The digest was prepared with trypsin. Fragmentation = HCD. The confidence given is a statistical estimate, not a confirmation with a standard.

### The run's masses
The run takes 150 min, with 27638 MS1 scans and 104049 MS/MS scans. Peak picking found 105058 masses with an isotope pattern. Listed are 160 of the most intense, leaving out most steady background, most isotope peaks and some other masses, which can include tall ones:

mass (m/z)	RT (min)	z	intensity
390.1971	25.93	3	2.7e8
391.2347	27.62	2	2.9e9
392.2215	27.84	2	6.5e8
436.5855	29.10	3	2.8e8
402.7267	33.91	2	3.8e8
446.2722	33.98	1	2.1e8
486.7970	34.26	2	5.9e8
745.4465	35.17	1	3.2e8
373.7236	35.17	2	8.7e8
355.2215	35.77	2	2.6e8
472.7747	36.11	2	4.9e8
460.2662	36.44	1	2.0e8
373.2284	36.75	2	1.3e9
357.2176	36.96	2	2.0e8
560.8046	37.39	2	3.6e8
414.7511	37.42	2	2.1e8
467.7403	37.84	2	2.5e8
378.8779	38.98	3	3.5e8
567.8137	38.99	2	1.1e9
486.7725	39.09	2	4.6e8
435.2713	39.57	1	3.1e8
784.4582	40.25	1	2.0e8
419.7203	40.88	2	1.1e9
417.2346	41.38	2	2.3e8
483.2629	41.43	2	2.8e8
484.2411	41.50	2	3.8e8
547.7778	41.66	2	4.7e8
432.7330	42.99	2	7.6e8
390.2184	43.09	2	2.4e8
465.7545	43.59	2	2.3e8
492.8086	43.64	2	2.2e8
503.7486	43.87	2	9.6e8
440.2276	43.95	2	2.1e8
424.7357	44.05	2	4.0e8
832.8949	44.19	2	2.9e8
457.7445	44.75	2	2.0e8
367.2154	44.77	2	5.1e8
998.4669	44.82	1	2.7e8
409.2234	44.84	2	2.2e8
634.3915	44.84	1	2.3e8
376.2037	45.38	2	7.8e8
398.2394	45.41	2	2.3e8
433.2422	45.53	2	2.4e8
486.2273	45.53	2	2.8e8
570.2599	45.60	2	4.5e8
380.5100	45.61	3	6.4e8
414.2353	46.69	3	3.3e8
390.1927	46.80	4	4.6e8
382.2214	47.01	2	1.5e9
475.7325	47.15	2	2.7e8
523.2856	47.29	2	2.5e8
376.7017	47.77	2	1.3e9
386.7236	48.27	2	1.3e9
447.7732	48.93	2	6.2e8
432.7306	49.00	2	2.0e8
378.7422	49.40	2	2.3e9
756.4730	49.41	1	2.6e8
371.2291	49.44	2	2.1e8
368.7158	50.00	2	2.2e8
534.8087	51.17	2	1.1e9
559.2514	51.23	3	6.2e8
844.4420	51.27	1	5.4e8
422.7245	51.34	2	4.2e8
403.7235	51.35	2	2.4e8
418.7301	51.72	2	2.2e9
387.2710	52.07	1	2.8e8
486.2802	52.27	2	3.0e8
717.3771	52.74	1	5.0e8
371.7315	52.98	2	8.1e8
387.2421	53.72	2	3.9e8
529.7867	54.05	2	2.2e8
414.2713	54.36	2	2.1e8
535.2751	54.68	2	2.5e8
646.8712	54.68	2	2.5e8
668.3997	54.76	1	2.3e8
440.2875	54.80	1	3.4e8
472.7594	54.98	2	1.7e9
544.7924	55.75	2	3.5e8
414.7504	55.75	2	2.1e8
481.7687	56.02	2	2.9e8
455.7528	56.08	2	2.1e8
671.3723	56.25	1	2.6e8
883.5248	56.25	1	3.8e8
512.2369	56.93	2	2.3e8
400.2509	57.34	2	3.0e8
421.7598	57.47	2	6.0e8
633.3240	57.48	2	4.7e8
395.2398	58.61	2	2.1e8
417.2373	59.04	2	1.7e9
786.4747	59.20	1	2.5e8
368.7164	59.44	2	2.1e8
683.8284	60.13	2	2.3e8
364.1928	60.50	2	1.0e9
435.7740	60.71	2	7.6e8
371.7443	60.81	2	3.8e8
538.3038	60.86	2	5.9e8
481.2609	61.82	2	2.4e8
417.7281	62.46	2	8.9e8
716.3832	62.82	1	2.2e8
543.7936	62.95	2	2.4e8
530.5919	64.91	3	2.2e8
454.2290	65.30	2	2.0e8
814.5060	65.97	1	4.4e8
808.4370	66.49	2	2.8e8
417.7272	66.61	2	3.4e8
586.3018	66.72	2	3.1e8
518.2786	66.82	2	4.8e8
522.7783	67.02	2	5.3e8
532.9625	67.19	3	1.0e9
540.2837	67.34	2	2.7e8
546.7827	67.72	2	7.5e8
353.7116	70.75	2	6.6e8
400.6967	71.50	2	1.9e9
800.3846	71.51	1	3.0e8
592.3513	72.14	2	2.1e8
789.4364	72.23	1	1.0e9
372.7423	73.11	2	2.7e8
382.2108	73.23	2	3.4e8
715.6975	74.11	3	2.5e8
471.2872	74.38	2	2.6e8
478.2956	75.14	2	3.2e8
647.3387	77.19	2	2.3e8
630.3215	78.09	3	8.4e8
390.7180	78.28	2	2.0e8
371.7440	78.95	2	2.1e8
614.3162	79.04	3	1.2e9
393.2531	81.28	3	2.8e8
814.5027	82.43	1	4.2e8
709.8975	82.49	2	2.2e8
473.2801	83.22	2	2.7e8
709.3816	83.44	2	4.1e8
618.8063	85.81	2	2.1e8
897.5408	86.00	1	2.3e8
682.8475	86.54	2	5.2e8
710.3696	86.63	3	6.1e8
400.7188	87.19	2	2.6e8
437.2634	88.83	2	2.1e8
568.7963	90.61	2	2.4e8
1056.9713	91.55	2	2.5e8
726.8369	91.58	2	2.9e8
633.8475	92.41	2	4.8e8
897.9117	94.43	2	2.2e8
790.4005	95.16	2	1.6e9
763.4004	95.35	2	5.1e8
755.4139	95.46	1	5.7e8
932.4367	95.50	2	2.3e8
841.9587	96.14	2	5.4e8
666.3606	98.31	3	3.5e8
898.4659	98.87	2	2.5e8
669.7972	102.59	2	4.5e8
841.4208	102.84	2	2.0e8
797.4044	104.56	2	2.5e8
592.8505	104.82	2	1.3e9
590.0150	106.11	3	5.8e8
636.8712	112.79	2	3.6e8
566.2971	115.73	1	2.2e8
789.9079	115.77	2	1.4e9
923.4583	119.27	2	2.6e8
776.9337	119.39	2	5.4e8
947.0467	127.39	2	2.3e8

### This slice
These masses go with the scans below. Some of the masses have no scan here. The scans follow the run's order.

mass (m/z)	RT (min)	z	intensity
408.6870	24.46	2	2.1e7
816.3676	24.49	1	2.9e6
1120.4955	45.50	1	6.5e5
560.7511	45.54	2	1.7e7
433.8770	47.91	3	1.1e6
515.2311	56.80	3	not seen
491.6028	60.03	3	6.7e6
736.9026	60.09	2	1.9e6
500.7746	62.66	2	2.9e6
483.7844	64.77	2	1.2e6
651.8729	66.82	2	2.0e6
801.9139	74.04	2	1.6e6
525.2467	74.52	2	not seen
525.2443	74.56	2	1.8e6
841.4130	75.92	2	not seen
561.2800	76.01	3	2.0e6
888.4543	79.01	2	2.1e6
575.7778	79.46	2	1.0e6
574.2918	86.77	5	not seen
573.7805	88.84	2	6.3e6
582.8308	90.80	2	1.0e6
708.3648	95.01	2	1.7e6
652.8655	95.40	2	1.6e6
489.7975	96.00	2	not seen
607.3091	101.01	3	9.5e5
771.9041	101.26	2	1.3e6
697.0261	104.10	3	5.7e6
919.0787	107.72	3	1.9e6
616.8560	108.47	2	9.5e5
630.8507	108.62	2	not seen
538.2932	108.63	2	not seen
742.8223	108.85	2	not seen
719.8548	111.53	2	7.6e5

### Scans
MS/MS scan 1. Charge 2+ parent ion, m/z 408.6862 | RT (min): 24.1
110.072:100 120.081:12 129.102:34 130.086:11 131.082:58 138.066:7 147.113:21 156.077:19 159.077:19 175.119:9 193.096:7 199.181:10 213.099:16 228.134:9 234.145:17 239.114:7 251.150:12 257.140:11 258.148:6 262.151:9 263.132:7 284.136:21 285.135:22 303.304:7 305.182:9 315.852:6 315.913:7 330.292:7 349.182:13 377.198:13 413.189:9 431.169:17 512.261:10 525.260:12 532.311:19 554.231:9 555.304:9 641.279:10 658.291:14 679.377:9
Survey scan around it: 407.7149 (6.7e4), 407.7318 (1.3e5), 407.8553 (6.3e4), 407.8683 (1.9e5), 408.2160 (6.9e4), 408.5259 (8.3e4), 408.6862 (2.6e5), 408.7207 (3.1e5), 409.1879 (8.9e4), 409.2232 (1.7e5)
Peak identities: immonium H 110.072, a2 131.082, y1-H2O 138.066, y1 156.077, b2 159.077, y2 213.099, int(NL) 228.134, y3 284.136, y4 431.169, y6-NH3 641.279, y6 658.291
Peptide matches: {"SANLM[+15.9949]AGH": "almost certain, 99%"}

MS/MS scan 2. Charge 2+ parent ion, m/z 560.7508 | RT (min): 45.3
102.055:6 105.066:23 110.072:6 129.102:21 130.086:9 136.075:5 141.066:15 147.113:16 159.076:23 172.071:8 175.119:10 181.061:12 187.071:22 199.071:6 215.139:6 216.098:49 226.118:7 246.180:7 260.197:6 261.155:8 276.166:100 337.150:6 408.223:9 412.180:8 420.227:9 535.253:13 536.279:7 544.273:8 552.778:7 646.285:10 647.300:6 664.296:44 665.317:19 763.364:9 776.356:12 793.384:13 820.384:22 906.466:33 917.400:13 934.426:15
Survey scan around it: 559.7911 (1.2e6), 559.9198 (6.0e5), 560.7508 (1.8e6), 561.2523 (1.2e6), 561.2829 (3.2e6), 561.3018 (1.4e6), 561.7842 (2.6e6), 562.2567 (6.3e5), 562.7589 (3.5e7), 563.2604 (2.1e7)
Peak identities: immonium E 102.055, y1-H2O 129.102, y1-NH3 130.086, y1 147.113, a2 159.076, b2 187.071, y2 260.197, y3 420.227, y4 535.253, y5-H2O 646.285, y5 664.296, y6 763.364, y7 820.384, y8-NH3 917.400, y8 934.426
Peptide matches: {"GENGVEDC[+57.0215]LK": "almost certain, 99%"}

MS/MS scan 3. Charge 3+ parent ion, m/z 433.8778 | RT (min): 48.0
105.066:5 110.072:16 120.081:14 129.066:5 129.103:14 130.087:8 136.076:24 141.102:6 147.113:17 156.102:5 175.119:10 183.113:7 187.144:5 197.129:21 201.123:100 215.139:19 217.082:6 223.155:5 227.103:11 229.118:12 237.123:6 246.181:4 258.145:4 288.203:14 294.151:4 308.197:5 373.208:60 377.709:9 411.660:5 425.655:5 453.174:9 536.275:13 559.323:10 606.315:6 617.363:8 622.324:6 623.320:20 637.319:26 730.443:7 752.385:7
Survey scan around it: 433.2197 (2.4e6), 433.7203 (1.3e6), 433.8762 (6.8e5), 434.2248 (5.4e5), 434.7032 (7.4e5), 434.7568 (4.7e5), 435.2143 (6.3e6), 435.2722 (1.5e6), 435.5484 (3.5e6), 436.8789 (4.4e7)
Peak identities: immonium H 110.072, y1 175.119, y2 288.203, b4 453.174
Peptide matches: {"HADEITTEDLR": "about even, 55%"}

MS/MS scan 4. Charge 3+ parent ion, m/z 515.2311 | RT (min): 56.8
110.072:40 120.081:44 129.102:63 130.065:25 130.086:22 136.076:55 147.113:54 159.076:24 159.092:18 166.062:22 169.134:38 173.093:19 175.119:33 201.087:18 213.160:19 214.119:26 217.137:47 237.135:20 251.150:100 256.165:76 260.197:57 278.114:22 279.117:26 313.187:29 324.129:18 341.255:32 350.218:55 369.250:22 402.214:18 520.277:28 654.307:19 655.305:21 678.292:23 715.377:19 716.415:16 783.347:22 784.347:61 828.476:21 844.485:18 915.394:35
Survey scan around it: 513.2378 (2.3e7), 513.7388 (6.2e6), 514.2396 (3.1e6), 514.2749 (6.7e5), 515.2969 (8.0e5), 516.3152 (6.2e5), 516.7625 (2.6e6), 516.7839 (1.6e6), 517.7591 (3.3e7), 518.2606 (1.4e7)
Peak identities: immonium H 110.072, y1-H2O 129.102, y1-NH3 130.086, y1 147.113, a2 159.076, immonium W 159.092, b3 324.129, y6 678.292
Peptide matches: {"GEHIDWQDDDVSK": "highly likely, 90%"}

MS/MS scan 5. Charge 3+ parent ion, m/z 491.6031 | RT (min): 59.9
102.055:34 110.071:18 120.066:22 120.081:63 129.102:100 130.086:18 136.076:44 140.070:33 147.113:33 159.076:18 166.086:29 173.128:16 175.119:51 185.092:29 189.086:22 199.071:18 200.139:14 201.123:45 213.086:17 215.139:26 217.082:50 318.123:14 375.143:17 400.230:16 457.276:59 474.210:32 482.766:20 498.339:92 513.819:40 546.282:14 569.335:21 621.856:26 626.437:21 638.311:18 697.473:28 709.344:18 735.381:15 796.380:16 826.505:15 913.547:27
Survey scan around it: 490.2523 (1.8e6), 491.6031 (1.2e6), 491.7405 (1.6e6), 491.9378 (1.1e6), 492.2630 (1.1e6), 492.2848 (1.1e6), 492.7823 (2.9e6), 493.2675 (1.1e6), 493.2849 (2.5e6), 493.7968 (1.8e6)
Peak identities: a1 102.055, y1 175.119, b2-H2O 213.086, y8++ 457.276, y4 498.339, y9++ 513.819, y10-H2O++ 569.335, y11++ 621.856, y5 626.437, y6 697.473, y7 826.505, y8 913.547
Peptide matches: {"ETSELSEAKPLIR": "almost certain, 99%"}

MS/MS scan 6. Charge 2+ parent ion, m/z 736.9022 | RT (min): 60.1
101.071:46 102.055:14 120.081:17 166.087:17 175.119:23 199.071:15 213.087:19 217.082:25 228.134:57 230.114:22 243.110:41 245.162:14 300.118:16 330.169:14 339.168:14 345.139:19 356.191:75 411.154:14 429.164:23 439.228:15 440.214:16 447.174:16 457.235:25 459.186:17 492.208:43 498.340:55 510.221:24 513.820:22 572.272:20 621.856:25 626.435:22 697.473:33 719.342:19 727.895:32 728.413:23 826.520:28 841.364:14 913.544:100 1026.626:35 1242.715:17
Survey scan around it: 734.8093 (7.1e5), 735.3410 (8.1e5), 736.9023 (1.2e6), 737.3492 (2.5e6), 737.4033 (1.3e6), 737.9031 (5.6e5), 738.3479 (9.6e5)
Same neutral mass as scan 5, in a different charge state and at about the same time. Shared peaks include that scan's y1, y4, y5, y6, y7, y8, y9++ and y11++.
Peak identities: a1 102.055, y1 175.119, int(SE-H2O) 199.071, b2-H2O 213.087, int(SE) 217.082, b3-H2O 300.118, int(SEL) 330.169, b4-H2O 429.164, b4 447.174, y4 498.340, y9++ 513.820, y11++ 621.856, y5 626.435, y6 697.473, parent-H2O++ 727.895, y7 826.520, y8 913.544, y9 1026.626, y11 1242.715
Peptide matches: {"ETSELSEAKPLIR": "almost certain, 99%"}

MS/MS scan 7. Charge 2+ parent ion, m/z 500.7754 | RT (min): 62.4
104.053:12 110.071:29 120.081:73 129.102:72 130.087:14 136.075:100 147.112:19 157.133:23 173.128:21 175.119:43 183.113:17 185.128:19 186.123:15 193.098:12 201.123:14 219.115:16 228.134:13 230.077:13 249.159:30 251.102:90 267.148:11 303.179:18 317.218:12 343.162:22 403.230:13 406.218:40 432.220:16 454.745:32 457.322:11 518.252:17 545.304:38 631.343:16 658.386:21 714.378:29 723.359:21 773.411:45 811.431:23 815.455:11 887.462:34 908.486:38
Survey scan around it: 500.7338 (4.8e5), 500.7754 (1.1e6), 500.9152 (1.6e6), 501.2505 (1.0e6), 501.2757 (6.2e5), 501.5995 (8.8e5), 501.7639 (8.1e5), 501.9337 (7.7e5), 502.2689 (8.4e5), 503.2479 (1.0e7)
Peak identities: y1 175.119, b2 228.134, y2 303.179, b3 343.162, y3 432.220, y4 545.304, y5 658.386, y6 773.411, y7 887.462
Peptide matches: {"LNDLLEQR": "almost certain, 98%"}
Probable co-eluting peptide: DYEGKPPPVDLDR [z=3] - y3 403.230, y6 714.378, y7 811.431, y8 908.486

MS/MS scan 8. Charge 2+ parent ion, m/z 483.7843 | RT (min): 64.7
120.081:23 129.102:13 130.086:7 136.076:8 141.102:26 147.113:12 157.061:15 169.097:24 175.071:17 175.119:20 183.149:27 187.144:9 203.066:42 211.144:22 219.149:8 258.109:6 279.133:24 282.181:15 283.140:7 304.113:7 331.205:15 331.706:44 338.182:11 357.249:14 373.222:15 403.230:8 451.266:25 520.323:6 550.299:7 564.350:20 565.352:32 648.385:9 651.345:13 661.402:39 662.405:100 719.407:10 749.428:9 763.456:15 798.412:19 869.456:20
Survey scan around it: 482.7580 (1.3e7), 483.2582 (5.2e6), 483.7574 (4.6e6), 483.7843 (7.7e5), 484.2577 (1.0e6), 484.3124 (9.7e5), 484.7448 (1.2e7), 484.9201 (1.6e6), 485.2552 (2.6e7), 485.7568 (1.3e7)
Peak identities: y1-H2O 129.102, y1-NH3 130.086, y1 147.113, b3 283.140, y3 357.249
Peptide matches: {"PGQVIDPLK": "less likely, 35%"}

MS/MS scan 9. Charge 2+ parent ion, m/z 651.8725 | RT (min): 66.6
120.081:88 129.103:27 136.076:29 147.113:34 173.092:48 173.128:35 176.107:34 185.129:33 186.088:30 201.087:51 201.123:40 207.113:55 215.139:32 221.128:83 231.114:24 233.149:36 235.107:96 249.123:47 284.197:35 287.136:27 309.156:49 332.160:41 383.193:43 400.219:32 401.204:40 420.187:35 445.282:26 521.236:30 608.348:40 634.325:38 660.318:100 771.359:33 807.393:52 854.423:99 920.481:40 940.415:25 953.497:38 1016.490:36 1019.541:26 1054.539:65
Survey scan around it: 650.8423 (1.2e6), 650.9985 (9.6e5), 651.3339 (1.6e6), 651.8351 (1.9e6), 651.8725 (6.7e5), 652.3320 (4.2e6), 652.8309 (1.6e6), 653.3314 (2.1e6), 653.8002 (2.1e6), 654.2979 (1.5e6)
Peak identities: b2 185.129, b3 284.197, y8 807.393, y9 920.481, y10 1019.541
Peptide matches: {"AIVVLSTTGNTAR": "highly likely, 90%"}

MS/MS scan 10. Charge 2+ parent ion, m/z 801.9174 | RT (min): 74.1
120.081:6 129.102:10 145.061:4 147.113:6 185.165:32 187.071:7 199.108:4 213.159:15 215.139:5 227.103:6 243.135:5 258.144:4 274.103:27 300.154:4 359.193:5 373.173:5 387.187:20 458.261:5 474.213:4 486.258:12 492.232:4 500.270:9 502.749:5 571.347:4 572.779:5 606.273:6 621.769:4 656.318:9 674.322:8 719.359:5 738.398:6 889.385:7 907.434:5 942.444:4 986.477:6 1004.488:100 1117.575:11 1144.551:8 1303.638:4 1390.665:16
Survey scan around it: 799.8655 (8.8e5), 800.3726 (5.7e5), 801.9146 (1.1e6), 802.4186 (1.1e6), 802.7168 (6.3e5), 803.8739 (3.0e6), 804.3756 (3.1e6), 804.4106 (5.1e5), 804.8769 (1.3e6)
Peak identities: y1-H2O 129.102, int(SG) 145.061, y1 147.113, a2 185.165, int(GE) 187.071, b2 213.159, int(TL) 215.139, int(EI) 243.135, int(SGE) 274.103, int(GEI) 300.154, int(VSGE) 373.173, int(SGEI) 387.187, a5 458.261, b5 486.258, y4 492.232, y9++ 502.749, y5 606.273, y6 719.359, y8 907.434, y9-H2O 986.477, y9 1004.488, y10 1117.575, y12 1303.638, y13 1390.665
Peptide matches: {"LVSGEIPSTLNEESK": "almost certain, 99%"}

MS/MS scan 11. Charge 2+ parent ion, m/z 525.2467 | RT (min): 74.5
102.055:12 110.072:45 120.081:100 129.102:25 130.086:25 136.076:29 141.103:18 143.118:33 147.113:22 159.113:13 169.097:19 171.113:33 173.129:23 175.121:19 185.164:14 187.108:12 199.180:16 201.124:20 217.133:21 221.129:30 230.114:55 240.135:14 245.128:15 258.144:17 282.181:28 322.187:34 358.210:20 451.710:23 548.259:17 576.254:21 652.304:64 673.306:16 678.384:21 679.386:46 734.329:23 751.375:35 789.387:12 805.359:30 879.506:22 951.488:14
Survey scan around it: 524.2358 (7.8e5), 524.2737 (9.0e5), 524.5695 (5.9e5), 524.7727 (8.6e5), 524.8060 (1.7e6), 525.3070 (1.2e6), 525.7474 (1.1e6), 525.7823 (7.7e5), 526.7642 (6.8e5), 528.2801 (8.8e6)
Peak identities: immonium H 110.072, immonium F 120.081, immonium Y 136.076, a2 217.133, y2 230.114, b2 245.128, y8++ 451.710, int(PAGFYH) 673.306, y6 734.329, y7 805.359
Peptide matches: {"FPAGFYHPN": "almost certain, 98%"}

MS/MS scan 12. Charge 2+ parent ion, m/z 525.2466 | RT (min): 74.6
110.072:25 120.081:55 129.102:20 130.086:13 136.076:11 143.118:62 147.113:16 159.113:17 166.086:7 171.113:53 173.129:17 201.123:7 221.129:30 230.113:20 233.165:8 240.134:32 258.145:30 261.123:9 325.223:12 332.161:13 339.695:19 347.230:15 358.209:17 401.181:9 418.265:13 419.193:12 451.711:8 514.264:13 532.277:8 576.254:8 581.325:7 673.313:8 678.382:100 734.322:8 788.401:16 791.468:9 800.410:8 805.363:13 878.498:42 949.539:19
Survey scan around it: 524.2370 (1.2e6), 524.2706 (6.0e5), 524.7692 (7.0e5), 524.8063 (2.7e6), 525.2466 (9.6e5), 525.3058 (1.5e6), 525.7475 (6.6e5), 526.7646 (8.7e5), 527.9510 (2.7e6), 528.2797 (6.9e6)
Same precursor as scan 11 and at about the same time. Recurring here: scan 11's y2, y6, y7 and y8++.
Peak identities: immonium H 110.072, immonium F 120.081, immonium Y 136.076, y2 230.113, y8++ 451.711, y6 734.322, y7 805.363
Peptide matches: {"FPAGFYHPN": "more likely than not, 80%"}

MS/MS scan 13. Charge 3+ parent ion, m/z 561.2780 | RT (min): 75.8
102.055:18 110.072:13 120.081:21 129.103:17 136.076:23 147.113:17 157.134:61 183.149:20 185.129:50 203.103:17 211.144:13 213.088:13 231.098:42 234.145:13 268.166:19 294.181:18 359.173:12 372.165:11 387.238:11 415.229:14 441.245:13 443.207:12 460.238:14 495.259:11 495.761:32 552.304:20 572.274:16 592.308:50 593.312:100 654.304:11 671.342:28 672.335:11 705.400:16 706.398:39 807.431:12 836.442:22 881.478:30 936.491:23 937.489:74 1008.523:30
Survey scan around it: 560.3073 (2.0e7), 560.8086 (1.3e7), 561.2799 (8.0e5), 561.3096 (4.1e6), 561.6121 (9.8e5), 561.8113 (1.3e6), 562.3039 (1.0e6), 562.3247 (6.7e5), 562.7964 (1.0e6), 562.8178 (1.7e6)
Peak identities: immonium E 102.055, immonium H 110.072, immonium F 120.081, y1-H2O 129.103, immonium Y 136.076, y1 147.113, b3 372.165, y7++ 441.245, b4 443.207, y4 572.274, b6-H2O 654.304, y5 671.342, y7 881.478
Peptide matches: {"AYHAQTEPIVDFYK": "highly likely, 90%"}

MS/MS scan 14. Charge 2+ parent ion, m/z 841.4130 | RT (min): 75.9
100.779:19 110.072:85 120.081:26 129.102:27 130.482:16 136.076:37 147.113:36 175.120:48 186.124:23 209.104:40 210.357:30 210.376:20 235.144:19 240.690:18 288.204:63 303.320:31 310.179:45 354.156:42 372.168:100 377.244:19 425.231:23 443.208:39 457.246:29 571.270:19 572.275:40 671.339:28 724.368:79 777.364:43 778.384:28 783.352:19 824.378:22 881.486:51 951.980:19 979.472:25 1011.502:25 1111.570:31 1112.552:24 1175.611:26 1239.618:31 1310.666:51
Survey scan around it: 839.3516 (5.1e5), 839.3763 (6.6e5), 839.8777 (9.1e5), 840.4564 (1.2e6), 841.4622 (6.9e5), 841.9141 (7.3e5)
The same neutral mass as scan 13, in a different charge state and at about the same time. Recurring here: that scan's b3, b4, y1, y4, y5 and y7.
Peak identities: immonium H 110.072, immonium F 120.081, y1-H2O 129.102, immonium Y 136.076, y1 147.113, int(HA) 209.104, y2 310.179, b3-H2O 354.156, b3 372.168, b4 443.208, y3 457.246, b5 571.270, y4 572.275, y5 671.339, y12++ 724.368, b7-H2O 783.352, y7 881.486, b9 1011.502, y9 1111.570, y10 1239.618, y11 1310.666
Peptide matches: {"AYHAQTEPIVDFYK": "almost certain, 99%"}

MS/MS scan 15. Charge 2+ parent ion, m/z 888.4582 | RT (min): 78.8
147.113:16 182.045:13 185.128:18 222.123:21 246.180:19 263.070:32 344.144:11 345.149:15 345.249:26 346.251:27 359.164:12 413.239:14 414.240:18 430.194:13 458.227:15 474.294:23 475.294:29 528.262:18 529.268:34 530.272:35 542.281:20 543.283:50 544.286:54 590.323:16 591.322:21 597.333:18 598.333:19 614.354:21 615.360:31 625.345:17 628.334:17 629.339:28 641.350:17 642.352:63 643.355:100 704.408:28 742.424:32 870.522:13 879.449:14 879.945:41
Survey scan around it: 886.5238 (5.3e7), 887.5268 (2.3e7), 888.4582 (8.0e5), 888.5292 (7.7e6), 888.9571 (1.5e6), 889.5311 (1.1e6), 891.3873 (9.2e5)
Peak identities: y4 458.227, parent-H2O++ 879.449, parent-NH3++ 879.945
Peptide matches: {"RPLPETSIYNFPEGR": "about even, 60%"}

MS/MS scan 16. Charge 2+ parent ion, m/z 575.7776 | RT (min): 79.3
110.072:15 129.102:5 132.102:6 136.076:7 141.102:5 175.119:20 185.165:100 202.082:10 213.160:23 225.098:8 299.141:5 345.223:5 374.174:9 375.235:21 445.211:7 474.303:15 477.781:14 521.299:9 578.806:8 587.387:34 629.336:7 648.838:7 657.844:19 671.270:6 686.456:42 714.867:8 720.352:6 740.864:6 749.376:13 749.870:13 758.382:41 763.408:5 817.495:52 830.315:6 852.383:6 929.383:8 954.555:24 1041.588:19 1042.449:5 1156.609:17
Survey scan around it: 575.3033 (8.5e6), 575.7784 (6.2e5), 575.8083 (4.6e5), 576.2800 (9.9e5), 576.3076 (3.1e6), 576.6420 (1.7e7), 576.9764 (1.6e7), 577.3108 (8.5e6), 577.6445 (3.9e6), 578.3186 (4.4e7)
Peak identities: y1 175.119, y3 345.223, y6 763.408
Peptide matches: {"GDNTDW[+3.9949]LGIR": "about even, 40%"}

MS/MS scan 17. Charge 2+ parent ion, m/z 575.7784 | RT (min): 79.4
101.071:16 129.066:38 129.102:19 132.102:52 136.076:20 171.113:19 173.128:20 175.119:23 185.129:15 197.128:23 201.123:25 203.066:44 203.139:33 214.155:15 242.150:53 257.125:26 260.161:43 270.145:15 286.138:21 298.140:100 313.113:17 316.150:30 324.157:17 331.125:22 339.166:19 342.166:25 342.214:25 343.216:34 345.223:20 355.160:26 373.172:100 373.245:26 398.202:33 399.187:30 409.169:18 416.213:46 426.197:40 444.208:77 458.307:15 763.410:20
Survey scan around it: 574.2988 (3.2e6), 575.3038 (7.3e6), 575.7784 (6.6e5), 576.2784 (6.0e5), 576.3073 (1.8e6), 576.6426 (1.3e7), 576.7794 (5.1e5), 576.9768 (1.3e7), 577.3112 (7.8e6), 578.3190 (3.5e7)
Peak identities: y1 175.119, y3 345.223, y4 458.307, y6 763.410
Peptide matches: {"GDNTDW[+3.9949]LGIR": "about even, 40%"}

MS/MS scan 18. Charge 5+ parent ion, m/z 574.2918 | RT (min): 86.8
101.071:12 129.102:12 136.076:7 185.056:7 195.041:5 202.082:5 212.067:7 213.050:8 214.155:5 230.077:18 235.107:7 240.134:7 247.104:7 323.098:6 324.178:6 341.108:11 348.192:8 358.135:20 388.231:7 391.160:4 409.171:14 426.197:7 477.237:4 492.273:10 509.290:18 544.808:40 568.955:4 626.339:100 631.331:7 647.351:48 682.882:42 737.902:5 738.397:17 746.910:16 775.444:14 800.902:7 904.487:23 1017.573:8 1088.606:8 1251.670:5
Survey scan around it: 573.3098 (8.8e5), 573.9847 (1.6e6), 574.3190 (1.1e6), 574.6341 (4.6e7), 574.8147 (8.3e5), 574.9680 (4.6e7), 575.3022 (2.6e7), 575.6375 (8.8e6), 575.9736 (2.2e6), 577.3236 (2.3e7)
Peak identities: none
Peptide matches: not identified

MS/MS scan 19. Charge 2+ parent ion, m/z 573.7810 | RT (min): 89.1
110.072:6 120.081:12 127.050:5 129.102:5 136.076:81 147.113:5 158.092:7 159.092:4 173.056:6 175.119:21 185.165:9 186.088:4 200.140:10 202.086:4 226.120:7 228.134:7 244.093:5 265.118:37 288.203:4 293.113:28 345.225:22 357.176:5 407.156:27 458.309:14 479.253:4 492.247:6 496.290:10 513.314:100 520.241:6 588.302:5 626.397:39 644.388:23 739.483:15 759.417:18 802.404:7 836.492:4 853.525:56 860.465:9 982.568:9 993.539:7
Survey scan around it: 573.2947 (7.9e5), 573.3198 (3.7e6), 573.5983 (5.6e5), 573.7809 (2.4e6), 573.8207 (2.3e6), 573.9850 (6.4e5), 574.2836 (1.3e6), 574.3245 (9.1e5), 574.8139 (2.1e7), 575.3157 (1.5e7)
Peak identities: y1-NH3 158.092, immonium W 159.092, b2 173.056, y1 175.119, y2 288.203, y3 345.225, y4 458.309, y5 644.388, y6 759.417, y7 860.465
Peptide matches: {"GDNTDWLGIR": "almost certain, 99%"}

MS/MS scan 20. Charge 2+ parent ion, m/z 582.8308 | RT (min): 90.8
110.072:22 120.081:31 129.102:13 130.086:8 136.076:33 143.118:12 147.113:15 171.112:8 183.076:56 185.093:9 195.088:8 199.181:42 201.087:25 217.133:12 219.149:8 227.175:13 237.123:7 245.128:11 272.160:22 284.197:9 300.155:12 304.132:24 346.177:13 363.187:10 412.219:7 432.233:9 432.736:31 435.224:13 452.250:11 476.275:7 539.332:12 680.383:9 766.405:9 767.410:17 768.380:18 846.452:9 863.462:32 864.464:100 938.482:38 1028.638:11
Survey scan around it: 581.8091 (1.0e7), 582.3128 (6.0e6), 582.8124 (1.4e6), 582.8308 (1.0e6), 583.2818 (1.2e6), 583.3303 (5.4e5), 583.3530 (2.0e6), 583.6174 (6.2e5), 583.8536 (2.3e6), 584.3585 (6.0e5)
Peak identities: y1-H2O 129.102, y1-NH3 130.086, immonium Y 136.076, y1 147.113, a2 199.181, b2 227.175, b3 284.197, y3 363.187, y7-H2O++ 432.233, y4 476.275, y6 768.380, y7-H2O 863.462, y8 938.482
Peptide matches: {"LLGIYEISEK": "almost certain, 99%"}

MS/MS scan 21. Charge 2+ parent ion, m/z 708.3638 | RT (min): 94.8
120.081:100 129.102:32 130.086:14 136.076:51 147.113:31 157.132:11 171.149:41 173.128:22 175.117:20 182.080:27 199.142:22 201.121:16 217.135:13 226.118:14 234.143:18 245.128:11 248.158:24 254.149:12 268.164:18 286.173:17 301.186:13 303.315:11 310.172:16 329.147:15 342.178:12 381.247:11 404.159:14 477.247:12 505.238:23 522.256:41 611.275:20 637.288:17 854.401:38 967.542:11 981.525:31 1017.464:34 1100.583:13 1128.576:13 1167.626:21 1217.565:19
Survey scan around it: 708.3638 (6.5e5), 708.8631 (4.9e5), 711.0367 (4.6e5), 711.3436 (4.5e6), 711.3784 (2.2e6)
Peak identities: immonium F 120.081, y1-H2O 129.102, y1-NH3 130.086, immonium Y 136.076, y1 147.113, a2 171.149, int(SL-CO) 173.128, b2 199.142, int(SL) 201.121, int(FP) 245.128, b3-H2O 268.164, b3 286.173, y2 310.172, b4-H2O 381.247, y4-NH3 505.238, y4 522.256, y8 854.401, y9 1017.464, y11 1217.565
Peptide matches: {"VVSLYGGAFPDYK": "almost certain, 99%"}

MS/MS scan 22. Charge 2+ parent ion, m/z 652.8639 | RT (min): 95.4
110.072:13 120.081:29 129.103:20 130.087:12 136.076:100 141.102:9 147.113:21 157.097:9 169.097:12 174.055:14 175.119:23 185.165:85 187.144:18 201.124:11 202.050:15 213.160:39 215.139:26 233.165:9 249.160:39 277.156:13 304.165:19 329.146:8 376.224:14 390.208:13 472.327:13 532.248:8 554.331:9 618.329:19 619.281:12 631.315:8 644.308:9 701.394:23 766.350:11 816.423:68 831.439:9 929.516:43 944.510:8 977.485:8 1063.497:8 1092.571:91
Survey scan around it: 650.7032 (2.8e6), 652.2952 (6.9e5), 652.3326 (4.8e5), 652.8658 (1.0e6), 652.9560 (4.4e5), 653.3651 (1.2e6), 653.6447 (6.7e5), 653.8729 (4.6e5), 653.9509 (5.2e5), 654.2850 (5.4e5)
Peak identities: immonium Y 136.076, y1 175.119, a2 185.165, b2 213.160, int(IY-CO) 249.160, int(IY) 277.156, b3 376.224, y4 472.327, y6 701.394, y7 816.423, y8 929.516, y9 1092.571
Peptide matches: {"VIYLDNDAILR": "almost certain, 99%"}

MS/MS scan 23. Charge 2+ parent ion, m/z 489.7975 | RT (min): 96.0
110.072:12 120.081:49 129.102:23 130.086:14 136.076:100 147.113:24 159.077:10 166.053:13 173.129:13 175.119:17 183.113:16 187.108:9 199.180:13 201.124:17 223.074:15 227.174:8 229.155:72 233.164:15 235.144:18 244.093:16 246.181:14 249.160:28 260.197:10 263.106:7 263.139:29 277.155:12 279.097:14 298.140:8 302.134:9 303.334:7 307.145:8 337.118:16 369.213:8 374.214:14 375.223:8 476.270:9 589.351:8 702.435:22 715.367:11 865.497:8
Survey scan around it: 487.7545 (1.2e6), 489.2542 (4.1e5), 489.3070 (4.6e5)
Peak identities: y1-H2O 129.102, y1-NH3 130.086, immonium Y 136.076, y1 147.113, a2 249.160, b2 277.155, y3 375.223, y4 476.270, y5 589.351, y6 702.435, y7 865.497
Peptide matches: {"LYLLTLDK": "almost certain, 99%"}

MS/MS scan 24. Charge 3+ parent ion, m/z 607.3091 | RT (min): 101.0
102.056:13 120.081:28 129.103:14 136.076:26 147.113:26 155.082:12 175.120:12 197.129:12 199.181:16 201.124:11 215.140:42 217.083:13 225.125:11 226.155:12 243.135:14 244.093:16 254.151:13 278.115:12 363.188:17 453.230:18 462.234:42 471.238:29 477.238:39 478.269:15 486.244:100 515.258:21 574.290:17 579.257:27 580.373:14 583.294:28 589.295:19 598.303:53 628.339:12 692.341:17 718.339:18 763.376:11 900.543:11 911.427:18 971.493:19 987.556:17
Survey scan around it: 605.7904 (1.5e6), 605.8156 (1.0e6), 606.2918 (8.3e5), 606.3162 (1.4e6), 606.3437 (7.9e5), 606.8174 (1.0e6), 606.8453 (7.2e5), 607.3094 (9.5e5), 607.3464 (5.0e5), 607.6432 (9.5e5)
Peak identities: a1 102.056, y1 175.120, a2 215.140, b2-H2O 225.125, b2 243.135, y4-CH4SO 515.258, y4 579.257, y5-CH4SO 628.339, y5 692.341, y6 763.376
Peptide matches: {"ELGLTVVTDEAIEQM[+15.9949]R": "highly likely, 90%"}

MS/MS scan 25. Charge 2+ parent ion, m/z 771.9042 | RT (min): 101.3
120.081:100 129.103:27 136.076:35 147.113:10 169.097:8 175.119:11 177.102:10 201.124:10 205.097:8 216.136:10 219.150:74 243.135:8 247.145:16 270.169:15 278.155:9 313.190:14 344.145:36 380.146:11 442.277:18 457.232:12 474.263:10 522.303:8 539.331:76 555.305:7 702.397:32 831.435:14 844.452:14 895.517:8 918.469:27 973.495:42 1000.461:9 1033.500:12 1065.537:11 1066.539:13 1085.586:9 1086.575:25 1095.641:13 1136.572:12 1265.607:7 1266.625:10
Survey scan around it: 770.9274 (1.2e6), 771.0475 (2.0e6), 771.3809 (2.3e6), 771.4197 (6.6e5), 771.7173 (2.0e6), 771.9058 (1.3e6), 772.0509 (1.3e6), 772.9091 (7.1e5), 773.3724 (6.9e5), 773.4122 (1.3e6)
Peak identities: y1 175.119, a2 201.124, b3 344.145, b4 457.232, y7 844.452, y8 973.495, y9 1086.575
Peptide matches: {"IDDLIENEAEIIR": "highly likely, 90%"}

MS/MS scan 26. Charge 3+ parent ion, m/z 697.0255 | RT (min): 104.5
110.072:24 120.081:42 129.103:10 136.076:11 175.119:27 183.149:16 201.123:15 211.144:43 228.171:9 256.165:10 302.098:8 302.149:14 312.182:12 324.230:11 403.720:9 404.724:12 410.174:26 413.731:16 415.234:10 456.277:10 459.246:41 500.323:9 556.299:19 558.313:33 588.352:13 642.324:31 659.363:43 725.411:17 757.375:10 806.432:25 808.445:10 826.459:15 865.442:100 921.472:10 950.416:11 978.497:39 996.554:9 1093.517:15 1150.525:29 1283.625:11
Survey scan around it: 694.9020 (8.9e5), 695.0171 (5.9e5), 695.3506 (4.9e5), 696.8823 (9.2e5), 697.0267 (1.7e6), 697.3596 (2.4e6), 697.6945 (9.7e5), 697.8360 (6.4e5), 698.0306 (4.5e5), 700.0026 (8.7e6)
Peak identities: immonium H 110.072, immonium F 120.081, b7-H2O++ 404.724, b7++ 413.731, b5-H2O 558.313, y14++ 757.375, b7-H2O 808.445, b7 826.459, b9 996.554, y11 1150.525
Peptide matches: {"ALFFPHLIGTAMDGTKQQN": "about even, 55%"}

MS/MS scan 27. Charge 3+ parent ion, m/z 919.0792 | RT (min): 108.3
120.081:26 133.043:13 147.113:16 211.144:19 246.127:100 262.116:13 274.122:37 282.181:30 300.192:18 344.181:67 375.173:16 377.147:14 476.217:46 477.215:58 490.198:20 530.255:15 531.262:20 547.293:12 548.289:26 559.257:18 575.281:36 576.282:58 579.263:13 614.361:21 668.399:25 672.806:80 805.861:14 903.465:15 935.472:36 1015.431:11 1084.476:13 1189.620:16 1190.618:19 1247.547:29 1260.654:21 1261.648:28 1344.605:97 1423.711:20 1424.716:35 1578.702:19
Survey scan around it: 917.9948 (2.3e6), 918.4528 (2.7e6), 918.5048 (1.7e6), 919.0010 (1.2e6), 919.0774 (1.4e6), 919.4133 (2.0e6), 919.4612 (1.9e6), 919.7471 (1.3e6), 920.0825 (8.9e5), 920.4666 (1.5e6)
Peak identities: immonium F 120.081, a1 133.043, y1 147.113, a2 246.127, b2 274.122, b3 375.173, b4 490.198, y5 579.263, y12++ 672.806, y11 1247.547, y12 1344.605, y14 1578.702
Peptide matches: {"C[+57.0215]LTDVC[+57.0215]DSIISFPPGHVYDSETDK": "highly likely, 90%"}

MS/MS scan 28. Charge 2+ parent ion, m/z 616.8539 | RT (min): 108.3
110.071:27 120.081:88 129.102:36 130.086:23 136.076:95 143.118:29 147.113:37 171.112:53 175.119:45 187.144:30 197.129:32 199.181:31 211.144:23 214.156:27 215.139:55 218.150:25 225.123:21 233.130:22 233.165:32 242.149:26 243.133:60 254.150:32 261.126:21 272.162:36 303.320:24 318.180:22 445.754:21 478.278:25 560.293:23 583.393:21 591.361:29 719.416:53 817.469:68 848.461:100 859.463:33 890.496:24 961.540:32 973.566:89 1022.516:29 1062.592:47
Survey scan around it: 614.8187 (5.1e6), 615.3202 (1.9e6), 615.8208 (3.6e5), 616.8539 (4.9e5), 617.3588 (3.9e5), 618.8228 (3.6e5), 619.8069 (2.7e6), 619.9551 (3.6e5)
Peak identities: a2 143.118, b2 171.112, y1 175.119, b3-H2O 254.150, b3 272.162, y3 478.278, y4 591.361, y5 719.416, y6 848.461, y7 961.540, y8 1062.592
Peptide matches: {"VATLEQILW[+3.9949]R": "highly likely, 90%"}

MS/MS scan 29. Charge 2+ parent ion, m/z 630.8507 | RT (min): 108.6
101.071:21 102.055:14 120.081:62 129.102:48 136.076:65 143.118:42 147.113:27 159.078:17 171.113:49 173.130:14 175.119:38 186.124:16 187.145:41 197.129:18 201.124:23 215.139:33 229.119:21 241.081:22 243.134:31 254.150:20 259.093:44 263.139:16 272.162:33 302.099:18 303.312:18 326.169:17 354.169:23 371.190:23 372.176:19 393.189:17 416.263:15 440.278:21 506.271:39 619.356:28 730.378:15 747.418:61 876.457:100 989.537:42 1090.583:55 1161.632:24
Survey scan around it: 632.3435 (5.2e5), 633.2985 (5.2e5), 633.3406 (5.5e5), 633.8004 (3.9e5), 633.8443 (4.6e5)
Against scan 28, the neutral mass is about 27.99 Da heavier. The peaks in common include that scan's b2, b3 and y1. Shifted by that mass: that scan's y3 to 506.271, y4 to 619.356, y5 to 747.418, y6 to 876.457, y7 to 989.537.
Peak identities: immonium Q 101.071, immonium E 102.055, a2 143.118, b2 171.113, y1 175.119, int(TL-CO) 187.145, int(TL-H2O) 197.129, int(TL) 215.139, int(LE) 243.134, b3-H2O 254.150, b3 272.162, int(LEQ) 371.190, y2 393.189, y3 506.271, y4 619.356, y5-NH3 730.378, y5 747.418, y6 876.457, y7 989.537, y8 1090.583, y9 1161.632
Peptide matches: {"VATLEQILW[+31.9898]R": "highly likely, 90%"}

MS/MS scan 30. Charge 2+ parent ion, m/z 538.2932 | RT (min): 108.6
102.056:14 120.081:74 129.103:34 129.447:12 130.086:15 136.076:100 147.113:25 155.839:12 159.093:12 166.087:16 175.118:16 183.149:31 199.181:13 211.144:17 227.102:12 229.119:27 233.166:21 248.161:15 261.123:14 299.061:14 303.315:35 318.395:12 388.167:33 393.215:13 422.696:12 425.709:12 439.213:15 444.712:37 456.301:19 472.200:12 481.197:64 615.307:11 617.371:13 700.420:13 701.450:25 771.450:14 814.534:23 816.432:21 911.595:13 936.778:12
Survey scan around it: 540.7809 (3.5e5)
Peak identities: none
Peptide matches: not identified

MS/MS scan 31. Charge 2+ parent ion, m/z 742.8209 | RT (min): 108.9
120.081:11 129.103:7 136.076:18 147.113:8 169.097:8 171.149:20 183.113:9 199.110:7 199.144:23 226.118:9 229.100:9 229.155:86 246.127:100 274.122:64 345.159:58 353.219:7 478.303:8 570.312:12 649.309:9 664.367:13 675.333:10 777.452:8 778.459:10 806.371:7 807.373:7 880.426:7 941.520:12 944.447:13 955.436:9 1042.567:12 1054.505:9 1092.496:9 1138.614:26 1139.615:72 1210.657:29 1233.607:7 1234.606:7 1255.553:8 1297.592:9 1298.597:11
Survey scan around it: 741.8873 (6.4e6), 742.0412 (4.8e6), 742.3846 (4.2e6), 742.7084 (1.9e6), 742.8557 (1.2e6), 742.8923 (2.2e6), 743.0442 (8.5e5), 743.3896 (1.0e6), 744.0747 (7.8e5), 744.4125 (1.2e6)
Peak identities: immonium F 120.081, y6-H2O 806.371, y6-NH3 807.373, y7 955.436, y8 1054.505, y10 1298.597
Peptide matches: {"DADEVMEEPFFR": "highly likely, 90%"}

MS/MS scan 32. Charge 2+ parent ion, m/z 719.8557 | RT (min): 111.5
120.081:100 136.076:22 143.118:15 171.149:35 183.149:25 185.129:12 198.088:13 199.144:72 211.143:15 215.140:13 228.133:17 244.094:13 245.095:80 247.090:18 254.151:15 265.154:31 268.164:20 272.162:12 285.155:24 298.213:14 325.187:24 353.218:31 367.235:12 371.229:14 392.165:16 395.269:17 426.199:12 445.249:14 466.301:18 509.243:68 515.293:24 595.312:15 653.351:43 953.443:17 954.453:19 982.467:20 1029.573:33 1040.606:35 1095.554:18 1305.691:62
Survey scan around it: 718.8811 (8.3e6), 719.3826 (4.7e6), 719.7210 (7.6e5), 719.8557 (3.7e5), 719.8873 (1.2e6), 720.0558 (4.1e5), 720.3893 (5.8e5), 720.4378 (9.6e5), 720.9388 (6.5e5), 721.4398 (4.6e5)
Peak identities: immonium F 120.081
Peptide matches: {"TTFADVVDSLENK": "about even, 60%"}

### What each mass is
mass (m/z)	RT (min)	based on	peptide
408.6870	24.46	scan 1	SANLM[+15.9949]AGH
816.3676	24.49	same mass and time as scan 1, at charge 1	SANLM[+15.9949]AGH
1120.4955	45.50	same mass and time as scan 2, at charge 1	GENGVEDC[+57.0215]LK
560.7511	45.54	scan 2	GENGVEDC[+57.0215]LK
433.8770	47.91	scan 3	HADEITTEDLR (uncertain)
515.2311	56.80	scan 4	GEHIDWQDDDVSK
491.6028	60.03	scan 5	ETSELSEAKPLIR
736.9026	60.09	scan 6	ETSELSEAKPLIR
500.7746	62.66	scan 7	LNDLLEQR
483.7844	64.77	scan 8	PGQVIDPLK (only a guess)
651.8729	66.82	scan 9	AIVVLSTTGNTAR
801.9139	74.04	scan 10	LVSGEIPSTLNEESK
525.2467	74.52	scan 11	FPAGFYHPN
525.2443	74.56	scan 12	FPAGFYHPN (uncertain)
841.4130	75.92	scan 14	AYHAQTEPIVDFYK
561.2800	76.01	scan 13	AYHAQTEPIVDFYK
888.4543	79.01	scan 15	RPLPETSIYNFPEGR (uncertain)
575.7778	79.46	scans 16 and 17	GDNTDW[+3.9949]LGIR (only a guess)
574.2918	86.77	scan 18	unknown
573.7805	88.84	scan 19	GDNTDWLGIR
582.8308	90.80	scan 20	LLGIYEISEK
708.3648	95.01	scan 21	VVSLYGGAFPDYK
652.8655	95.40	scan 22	VIYLDNDAILR
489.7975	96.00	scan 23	LYLLTLDK
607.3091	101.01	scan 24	ELGLTVVTDEAIEQM[+15.9949]R
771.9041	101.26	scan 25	IDDLIENEAEIIR
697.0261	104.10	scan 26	ALFFPHLIGTAMDGTKQQN (uncertain)
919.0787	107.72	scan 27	C[+57.0215]LTDVC[+57.0215]DSIISFPPGHVYDSETDK
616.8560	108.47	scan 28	VATLEQILW[+3.9949]R
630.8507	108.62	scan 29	VATLEQILW[+31.9898]R
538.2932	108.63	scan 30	unknown
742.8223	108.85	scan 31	DADEVMEEPFFR
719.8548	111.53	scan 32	TTFADVVDSLENK (uncertain)